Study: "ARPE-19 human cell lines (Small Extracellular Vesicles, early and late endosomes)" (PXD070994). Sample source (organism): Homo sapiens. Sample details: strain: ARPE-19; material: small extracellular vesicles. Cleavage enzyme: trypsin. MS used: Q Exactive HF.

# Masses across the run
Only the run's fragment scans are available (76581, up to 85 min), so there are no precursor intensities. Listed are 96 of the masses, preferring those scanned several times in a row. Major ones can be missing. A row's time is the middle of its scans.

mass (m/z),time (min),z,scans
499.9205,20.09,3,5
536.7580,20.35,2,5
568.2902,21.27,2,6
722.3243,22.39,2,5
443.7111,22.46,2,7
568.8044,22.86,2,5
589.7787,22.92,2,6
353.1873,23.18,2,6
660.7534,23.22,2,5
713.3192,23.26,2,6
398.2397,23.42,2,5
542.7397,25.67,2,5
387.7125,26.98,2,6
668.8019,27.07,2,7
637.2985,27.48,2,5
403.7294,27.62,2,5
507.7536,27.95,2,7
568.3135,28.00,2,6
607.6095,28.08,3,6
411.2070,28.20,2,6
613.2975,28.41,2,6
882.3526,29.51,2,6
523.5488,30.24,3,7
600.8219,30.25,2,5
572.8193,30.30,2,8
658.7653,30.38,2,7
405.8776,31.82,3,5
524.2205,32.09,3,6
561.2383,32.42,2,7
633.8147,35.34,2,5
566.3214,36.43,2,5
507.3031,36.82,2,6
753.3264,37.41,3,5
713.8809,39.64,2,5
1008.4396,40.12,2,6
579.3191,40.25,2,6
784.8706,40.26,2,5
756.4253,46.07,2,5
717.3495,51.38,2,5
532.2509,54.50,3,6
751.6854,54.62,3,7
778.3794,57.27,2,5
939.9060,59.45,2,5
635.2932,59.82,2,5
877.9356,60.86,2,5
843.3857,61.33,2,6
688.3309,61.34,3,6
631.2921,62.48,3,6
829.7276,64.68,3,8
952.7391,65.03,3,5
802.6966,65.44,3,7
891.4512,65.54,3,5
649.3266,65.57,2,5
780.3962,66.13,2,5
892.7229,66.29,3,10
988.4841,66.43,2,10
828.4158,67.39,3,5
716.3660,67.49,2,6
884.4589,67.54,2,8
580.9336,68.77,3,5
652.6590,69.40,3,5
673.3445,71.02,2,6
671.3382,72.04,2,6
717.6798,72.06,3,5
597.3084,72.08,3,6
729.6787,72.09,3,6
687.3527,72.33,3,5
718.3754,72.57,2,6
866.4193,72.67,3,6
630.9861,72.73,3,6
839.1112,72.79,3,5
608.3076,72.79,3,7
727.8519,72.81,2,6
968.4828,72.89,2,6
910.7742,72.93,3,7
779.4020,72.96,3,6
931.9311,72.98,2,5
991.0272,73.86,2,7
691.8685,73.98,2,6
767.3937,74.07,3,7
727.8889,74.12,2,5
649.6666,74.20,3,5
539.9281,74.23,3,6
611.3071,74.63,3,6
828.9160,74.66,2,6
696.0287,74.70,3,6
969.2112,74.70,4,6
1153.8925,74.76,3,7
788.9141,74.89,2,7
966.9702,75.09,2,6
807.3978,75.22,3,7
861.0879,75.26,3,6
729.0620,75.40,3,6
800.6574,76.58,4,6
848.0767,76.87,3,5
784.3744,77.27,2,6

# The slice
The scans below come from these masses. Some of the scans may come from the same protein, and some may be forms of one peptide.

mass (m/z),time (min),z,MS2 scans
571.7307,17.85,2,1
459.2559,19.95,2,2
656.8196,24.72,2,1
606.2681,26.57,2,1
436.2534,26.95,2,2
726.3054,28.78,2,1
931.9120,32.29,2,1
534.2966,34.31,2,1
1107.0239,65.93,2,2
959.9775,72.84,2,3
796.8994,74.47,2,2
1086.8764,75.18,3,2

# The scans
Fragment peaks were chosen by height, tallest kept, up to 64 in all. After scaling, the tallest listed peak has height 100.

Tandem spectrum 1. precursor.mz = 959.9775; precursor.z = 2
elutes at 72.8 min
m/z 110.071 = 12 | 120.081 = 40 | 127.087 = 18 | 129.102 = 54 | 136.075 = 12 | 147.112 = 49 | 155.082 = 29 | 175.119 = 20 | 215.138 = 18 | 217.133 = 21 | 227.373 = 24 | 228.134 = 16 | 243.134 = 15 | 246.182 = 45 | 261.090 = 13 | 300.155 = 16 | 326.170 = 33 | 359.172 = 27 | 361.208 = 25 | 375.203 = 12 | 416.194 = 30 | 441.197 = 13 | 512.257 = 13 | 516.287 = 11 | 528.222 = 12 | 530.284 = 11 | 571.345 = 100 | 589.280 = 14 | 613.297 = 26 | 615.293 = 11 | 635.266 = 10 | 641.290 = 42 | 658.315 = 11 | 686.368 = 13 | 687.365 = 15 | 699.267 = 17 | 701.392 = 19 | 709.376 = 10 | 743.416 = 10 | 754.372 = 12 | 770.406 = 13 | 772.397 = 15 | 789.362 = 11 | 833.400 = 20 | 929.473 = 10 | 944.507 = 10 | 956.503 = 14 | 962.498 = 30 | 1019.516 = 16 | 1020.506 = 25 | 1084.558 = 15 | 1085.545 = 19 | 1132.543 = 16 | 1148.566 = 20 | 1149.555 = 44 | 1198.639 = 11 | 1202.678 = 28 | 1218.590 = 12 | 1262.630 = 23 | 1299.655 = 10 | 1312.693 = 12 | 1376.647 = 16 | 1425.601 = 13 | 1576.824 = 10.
Peak identities:
* 147.112 = y1
* 246.182 = y2
* 361.208 = y3
* 571.345 = y5
* 686.368 = y6
* 833.400 = y7
* 1019.516 = y9
* 1148.566 = y10
* 243.134 = b2
* 300.155 = b3
* 658.315 = b6
* 129.102 = y1-H2O
* 1084.558 = y10-CH4SO
* 641.290 = b6-NH3
* 754.372 = b7-NH3
* 215.138 = a2
* 326.170 = internal DPI
* 359.172 = internal PFN
* 375.203 = internal FNI
* 416.194 = internal GPFN
* 441.197 = internal DPID
* 120.081 = imm F
Candidate peptides:
1) LEGPFNIESVM(+15.99)DPIDVK (99%)
Protein: Glypican-4 (GPC4, O75487) (or a close relative)

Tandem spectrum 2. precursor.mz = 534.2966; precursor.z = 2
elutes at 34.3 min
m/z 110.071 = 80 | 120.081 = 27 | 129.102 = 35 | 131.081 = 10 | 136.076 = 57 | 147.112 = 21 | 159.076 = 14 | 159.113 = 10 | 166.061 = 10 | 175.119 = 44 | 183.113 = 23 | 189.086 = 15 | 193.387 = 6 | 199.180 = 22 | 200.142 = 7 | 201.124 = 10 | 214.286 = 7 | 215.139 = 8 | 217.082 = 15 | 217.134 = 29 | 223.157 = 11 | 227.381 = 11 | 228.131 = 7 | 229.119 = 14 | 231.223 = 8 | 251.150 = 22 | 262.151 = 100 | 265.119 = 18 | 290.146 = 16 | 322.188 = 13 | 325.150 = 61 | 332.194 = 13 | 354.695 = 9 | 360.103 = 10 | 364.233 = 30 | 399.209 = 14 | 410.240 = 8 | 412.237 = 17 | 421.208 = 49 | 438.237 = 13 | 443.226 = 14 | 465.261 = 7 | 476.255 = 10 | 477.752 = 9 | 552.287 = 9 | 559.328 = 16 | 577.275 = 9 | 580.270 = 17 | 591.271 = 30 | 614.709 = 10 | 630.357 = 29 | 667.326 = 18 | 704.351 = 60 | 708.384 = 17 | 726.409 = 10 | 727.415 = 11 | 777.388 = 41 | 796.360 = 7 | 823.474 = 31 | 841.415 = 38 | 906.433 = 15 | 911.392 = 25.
Peak identities:
* 175.119 = y1
* 262.151 = y2
* 591.271 = y5
* 704.351 = y6
* 841.415 = y7
* 421.208 = y7 2+
* 477.752 = y8 2+
* 364.233 = b3
* 438.237 = b8-H2O 2+
* 199.180 = a2
* 110.071 = imm H
Candidate peptides:
1) ILHLDVDSR (99%)
Protein: Integrin alpha-7 (ITGA7, Q13683)

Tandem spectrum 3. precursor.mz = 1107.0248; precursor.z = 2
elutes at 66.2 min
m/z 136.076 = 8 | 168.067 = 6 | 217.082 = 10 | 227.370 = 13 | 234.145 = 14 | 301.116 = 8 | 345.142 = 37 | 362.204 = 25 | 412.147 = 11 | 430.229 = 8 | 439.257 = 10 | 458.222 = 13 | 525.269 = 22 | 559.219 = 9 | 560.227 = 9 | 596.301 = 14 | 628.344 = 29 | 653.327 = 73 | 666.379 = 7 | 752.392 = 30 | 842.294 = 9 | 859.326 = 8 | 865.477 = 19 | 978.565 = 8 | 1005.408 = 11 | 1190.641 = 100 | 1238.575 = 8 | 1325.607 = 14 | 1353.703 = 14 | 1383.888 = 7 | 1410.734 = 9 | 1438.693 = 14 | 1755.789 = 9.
Peak identities:
* 1325.607 = y11
* 1438.693 = y12
* 560.227 = b4
Candidate peptides:
1) DRQC(+57.02)RGLELIASENFC(+57.02)SR selected as M+2 (60%)
Protein: Serine hydroxymethyltransferase, mitochondrial (SHMT2, P34897), if the peptide is right

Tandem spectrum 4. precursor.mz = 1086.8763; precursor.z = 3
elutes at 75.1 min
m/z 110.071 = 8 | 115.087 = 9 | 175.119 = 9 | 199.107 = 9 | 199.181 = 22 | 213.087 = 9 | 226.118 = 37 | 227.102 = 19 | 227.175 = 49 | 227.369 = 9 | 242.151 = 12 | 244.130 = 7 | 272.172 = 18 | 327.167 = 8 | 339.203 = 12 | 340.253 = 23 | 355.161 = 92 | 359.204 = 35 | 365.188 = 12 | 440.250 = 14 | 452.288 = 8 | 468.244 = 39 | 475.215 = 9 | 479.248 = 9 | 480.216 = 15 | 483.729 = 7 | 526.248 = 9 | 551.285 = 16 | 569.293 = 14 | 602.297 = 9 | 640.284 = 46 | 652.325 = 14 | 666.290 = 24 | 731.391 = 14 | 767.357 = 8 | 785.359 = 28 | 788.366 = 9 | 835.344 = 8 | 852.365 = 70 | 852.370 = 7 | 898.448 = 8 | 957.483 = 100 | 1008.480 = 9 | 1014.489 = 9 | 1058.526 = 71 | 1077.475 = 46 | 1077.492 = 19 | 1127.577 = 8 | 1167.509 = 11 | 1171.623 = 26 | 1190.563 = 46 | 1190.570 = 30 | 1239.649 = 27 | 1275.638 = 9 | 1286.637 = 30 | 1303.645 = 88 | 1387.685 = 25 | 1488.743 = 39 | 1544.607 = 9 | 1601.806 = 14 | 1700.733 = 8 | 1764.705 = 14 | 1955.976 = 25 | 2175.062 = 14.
Peak identities:
* 175.119 = y1
* 272.172 = y2
* 359.204 = y3
* 731.391 = y6
* 957.483 = y8
* 479.248 = y8 2+
* 1058.526 = y9
* 1171.623 = y10
* 1286.637 = y11
* 1387.685 = y12
* 1488.743 = y13
* 1601.806 = y14
* 1955.976 = y17
* 526.248 = b4
* 640.284 = b5
* 852.365 = b7
* 475.215 = b8 2+
* 1077.475 = b9
* 1190.563 = b10
* 1303.645 = b11
* 652.325 = b11 2+
* 788.366 = b7-CH4SO
* 835.344 = b7-NH3
* 1239.649 = b11-CH4SO
* 199.107 = internal TP
* 199.181 = internal LI-CO
* 213.087 = internal PD
* 226.118 = internal PQ
* 227.102 = internal PE
* 227.175 = internal LI
* 242.151 = internal QL
* 339.203 = internal PQL
* 355.161 = internal PEQ
* 452.288 = internal PQLI
* 468.244 = internal IPEQ
* 551.285 = internal PDPQL
* 569.293 = internal PEQIT
* 110.071 = imm H
Candidate peptides:
1) M(+15.99)QHLNPDPQLIPEQITTDITPEC(+57.02)LVSPR (99%)
Protein: Fermitin family homolog 2 (FERMT2, Q96AC1)

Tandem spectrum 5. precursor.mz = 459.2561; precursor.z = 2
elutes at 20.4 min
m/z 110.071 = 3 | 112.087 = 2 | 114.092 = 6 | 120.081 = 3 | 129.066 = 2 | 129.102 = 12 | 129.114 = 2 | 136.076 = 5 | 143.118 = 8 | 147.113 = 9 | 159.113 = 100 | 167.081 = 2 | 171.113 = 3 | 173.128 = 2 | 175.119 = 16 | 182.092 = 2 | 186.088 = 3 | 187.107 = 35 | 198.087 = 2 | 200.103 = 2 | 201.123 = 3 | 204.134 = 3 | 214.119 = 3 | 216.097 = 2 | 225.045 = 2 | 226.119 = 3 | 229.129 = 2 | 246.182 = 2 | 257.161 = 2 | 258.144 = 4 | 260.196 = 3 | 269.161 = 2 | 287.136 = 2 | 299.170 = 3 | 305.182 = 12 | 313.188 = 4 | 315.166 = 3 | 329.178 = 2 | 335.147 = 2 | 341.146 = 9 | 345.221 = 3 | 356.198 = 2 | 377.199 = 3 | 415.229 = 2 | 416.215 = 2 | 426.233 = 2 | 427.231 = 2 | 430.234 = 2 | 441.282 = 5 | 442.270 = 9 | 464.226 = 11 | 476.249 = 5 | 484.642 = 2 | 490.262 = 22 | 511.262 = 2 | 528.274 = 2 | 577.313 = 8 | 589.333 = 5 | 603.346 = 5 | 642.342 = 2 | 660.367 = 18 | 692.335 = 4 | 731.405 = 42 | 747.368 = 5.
Peak identities:
* 147.113 = y1
* 204.134 = y2
* 305.182 = y3
* 490.262 = y5
* 603.346 = y6
* 660.367 = y7
* 731.405 = y8
* 187.107 = b2
* 258.144 = b3
* 315.166 = b4
* 129.102 = y1-H2O
* 415.229 = y4-H2O
* 416.215 = y4-NH3
* 159.113 = a2
* 129.066 = internal AG
* 143.118 = internal VA-CO
* 171.113 = internal VA
* 186.088 = internal GQ
* 287.136 = internal GQT
* 299.170 = internal IGQ
Candidate peptides:
1) SVAGIGQTGK (99%)
Protein: Scavenger receptor class B member 1 (SCARB1, Q8WTV0)

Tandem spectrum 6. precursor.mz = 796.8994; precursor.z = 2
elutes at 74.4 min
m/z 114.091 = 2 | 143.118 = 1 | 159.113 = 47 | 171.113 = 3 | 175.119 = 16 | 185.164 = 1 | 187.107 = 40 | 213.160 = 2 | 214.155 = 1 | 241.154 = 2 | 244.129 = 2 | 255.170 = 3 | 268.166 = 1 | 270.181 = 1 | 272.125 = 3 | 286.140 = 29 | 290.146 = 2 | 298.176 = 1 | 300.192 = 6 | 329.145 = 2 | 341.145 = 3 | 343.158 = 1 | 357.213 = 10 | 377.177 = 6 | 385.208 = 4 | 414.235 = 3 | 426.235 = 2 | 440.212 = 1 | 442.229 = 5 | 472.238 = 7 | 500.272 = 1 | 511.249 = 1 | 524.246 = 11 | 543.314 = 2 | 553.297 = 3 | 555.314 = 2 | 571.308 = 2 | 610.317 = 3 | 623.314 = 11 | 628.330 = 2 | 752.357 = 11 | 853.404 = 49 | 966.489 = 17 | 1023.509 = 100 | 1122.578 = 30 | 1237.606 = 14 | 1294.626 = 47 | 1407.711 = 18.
Peak identities:
* 175.119 = y1
* 290.146 = y2
* 610.317 = y10 2+
* 244.129 = b3
Candidate peptides:
1) VGSEIERMGLVMDR selected as M+1 (45%)
Protein: Heterogeneous nuclear ribonucleoprotein M (HNRNPM, P52272), if the peptide is right

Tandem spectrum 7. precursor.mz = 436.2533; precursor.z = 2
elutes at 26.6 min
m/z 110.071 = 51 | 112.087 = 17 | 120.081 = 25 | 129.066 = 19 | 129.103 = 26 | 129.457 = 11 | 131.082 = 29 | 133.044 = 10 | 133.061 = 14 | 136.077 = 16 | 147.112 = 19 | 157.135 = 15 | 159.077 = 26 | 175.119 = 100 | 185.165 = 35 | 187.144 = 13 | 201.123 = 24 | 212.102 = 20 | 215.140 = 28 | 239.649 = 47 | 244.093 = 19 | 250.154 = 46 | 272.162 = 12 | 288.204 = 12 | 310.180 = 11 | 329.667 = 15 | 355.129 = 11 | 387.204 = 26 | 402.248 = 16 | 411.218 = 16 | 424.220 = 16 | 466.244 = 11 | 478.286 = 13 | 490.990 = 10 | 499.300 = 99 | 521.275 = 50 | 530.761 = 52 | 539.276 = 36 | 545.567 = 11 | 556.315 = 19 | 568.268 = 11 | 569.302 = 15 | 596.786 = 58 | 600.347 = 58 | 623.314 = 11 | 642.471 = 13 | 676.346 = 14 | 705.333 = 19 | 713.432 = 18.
Peak identities:
* 175.119 = y1
* 288.204 = y2
* 402.248 = y4
* 499.300 = y5
* 250.154 = y5 2+
* 600.347 = y6
* 713.432 = y7
* 159.077 = b2
* 272.162 = b3
* 131.082 = a2
* 212.102 = internal PGG
* 112.087 = imm R-NH3
Candidate peptides:
1) SAITPGGLR (99%)
Protein: Serine hydroxymethyltransferase, mitochondrial (SHMT2, P34897)

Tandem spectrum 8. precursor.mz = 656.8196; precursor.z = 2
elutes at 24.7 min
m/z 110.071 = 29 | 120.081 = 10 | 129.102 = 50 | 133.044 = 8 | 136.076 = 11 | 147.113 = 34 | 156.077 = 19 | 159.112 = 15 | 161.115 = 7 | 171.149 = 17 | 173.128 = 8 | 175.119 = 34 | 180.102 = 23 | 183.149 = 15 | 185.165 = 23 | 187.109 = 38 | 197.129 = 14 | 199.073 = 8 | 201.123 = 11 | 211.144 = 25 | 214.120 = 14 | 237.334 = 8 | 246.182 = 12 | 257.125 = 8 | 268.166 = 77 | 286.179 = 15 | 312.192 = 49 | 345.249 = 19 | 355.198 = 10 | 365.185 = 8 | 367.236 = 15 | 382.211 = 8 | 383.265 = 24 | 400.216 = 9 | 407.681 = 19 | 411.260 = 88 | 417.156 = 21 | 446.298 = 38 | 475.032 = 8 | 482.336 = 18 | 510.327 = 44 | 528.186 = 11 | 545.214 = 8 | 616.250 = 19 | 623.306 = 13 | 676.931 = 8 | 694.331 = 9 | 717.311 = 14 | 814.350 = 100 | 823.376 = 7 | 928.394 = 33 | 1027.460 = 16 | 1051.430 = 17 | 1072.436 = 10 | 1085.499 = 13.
Peak identities:
* 156.077 = y1
* 257.125 = y2
* 417.156 = y3
* 545.214 = y4
* 616.250 = y5
* 717.311 = y6
* 814.350 = y7
* 407.681 = y7 2+
* 928.394 = y8
* 1027.460 = y9
* 187.109 = b2
* 286.179 = b3
* 528.186 = y4-NH3
* 268.166 = b3-H2O
* 367.236 = b4-H2O
* 159.112 = a2
* 110.071 = imm H
* 133.044 = imm C(cam)
Candidate peptides:
1) VSVVNPTAQC(+57.02)TH (99%)
Protein: Glypican-4 (GPC4, O75487)

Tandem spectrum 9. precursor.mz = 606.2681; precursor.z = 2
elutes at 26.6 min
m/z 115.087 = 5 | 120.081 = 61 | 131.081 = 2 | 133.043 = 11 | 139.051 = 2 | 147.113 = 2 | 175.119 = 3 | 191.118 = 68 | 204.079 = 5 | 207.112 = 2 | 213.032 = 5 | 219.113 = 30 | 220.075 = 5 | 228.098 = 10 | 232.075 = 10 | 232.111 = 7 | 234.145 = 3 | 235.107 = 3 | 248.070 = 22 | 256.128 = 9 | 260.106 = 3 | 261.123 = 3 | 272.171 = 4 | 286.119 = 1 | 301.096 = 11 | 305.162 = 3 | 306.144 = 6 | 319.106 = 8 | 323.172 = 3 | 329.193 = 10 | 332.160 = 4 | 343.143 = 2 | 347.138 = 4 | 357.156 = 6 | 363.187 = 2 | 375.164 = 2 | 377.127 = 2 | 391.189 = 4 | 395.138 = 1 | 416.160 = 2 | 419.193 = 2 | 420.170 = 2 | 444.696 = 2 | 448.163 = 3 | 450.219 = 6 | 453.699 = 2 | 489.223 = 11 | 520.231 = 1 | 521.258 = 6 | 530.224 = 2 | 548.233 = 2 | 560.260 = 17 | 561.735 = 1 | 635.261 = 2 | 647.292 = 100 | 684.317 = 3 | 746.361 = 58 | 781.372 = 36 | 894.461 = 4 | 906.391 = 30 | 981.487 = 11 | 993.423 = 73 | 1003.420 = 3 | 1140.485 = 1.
Peak identities:
* 175.119 = y1
* 272.171 = y2
* 329.193 = y3
* 489.223 = y4
* 560.260 = y5
* 647.292 = y6
* 746.361 = y7
* 906.391 = y8
* 453.699 = y8 2+
* 993.423 = y9
* 1140.485 = y10
* 219.113 = b2
* 306.144 = b3
* 444.696 = y8-H2O 2+
* 448.163 = b4-H2O
* 191.118 = a2
* 204.079 = internal AC(+57.02)-CO
* 207.112 = internal FS-CO
* 220.075 = internal SC(+57.02)-CO
* 232.075 = internal AC(+57.02)
* 232.111 = internal C(+57.02)V-CO
* 235.107 = internal FS
* 248.070 = internal SC(+57.02)
* 260.106 = internal C(+57.02)V
* 301.096 = internal SAC(+57.02)-H2O
* 319.106 = internal SAC(+57.02)
* 347.138 = internal SC(+57.02)V
* 377.127 = internal FSC(+57.02)-H2O
* 395.138 = internal FSC(+57.02)
* 120.081 = imm F
* 133.043 = imm C(cam)
Candidate peptides:
1) AFSC(+57.02)VSAC(+57.02)GPR (99%)

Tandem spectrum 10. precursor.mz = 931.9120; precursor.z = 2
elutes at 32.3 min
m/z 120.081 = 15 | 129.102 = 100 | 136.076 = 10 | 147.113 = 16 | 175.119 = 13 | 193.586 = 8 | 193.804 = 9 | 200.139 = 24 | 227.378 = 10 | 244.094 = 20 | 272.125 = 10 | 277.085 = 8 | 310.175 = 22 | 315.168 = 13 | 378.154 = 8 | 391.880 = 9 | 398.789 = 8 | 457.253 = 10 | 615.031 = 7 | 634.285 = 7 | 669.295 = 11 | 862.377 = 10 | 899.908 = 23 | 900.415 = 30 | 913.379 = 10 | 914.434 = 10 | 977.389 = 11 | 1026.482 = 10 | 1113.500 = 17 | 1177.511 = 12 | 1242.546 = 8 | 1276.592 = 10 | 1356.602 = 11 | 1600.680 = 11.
Peak identities:
* 147.113 = y1
* 310.175 = y2
* 457.253 = y3
* 862.377 = y6
* 977.389 = y7
* 1177.511 = y9
* 200.139 = b2
* 315.168 = b3
* 129.102 = y1-H2O
* 1026.482 = y8-CH4SO
* 1356.602 = y11-CH4SO
* 669.295 = b6-NH3
* 899.908 = prec-CH4SO 2+
* 120.081 = imm F
* 136.076 = imm Y
* 900.415 = prec-CH4SO 2+ M+1
Candidate peptides:
1) AKDQNESLDEEM(+15.99)FYK (99%)
Protein: Fermitin family homolog 2 (FERMT2, Q96AC1)

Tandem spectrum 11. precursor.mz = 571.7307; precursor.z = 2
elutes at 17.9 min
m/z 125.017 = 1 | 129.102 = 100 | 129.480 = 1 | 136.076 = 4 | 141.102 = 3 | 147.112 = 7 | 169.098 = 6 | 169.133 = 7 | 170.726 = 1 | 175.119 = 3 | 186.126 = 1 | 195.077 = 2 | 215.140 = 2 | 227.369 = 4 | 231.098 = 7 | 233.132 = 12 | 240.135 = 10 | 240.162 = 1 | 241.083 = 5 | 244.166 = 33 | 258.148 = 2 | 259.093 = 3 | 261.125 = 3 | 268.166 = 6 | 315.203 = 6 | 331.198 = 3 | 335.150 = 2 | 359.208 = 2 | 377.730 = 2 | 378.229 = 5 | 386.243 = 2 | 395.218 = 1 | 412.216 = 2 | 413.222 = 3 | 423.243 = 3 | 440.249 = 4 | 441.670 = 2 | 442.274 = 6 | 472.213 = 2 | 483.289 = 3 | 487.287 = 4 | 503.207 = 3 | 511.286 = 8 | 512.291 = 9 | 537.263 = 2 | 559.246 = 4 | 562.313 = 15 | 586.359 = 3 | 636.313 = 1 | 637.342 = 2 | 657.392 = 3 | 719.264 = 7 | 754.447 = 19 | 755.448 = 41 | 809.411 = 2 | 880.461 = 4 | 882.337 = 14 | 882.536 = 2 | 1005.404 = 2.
Peak identities:
* 175.119 = y1
* 335.150 = y2
* 472.213 = y3
* 559.246 = y4
* 719.264 = y5
* 882.337 = y6
* 441.670 = y6 2+
* 261.125 = b2
* 233.132 = a2
* 136.076 = imm Y
Candidate peptides:
1) M(+15.99)IYC(+57.02)SHC(+57.02)R (90%)
Protein: Glypican-4 (GPC4, O75487)
Likely interfering peptide: EEKPAVTAAPK/2 at m/z 570.82, with y1 147.112, y2 244.166, b2 259.093, y3 315.203, y4 386.243, y5 487.287, y6 586.359, y7 657.392, y8 754.447, y9 882.536

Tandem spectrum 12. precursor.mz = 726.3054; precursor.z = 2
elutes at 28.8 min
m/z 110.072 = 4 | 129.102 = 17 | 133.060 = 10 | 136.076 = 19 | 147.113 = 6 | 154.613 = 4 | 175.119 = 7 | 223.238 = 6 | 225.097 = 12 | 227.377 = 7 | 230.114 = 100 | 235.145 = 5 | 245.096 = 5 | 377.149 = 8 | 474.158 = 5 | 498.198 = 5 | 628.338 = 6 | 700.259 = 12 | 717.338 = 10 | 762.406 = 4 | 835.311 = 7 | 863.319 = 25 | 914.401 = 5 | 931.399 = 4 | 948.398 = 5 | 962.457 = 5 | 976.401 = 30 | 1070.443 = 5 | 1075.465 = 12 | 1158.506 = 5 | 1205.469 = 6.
Peak identities:
* 133.060 = y1
* 230.114 = y2
* 377.149 = y3
* 225.097 = b2
* 498.198 = b5
* 700.259 = b7
* 863.319 = b8
* 976.401 = b9
* 1075.465 = b10
* 1158.506 = b11-CH4SO
* 245.096 = internal M(+15.99)P
* 110.072 = imm H
* 136.076 = imm Y
Candidate peptides:
1) SHGSESDYIVM(+15.99)PN (99%)
Protein: Scavenger receptor class B member 1 (SCARB1, Q8WTV0)

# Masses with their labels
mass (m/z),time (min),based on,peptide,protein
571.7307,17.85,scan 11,M(+15.99)IYC(+57.02)SHC(+57.02)R,GPC4
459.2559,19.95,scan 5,SVAGIGQTGK,SCARB1
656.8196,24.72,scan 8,VSVVNPTAQC(+57.02)TH,GPC4
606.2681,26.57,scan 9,AFSC(+57.02)VSAC(+57.02)GPR,-
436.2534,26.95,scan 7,SAITPGGLR,SHMT2
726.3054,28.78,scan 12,SHGSESDYIVM(+15.99)PN,SCARB1
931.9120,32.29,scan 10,AKDQNESLDEEM(+15.99)FYK,FERMT2
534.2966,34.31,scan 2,ILHLDVDSR,ITGA7
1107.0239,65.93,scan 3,DRQC(+57.02)RGLELIASENFC(+57.02)SR selected as M+2 (uncertain),"SHMT2, if the peptide is right"
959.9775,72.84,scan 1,LEGPFNIESVM(+15.99)DPIDVK,GPC4 (or a close relative)
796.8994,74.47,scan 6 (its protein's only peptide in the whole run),VGSEIERMGLVMDR selected as M+1 (only a guess),"HNRNPM, if the peptide is right (rests on one peptide)"
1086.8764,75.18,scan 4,M(+15.99)QHLNPDPQLIPEQITTDITPEC(+57.02)LVSPR,FERMT2

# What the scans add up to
- Scans 1, 8 and 11: 3 peptides of Glypican-4 (GPC4, O75487). These scans cover residues 235-246, 251-258 and 302-318 of its 556 residues. 1 of the peptides could also come from a close relative.
- Scans 4 and 10: 2 peptides of Fermitin family homolog 2 (FERMT2, Q96AC1). These scans cover residues 498-525 and 660-674 of its 680 residues.
- Scans 5 and 12: 2 peptides of Scavenger receptor class B member 1 (SCARB1, Q8WTV0). These scans cover residues 126-138 and 396-405 of its 552 residues.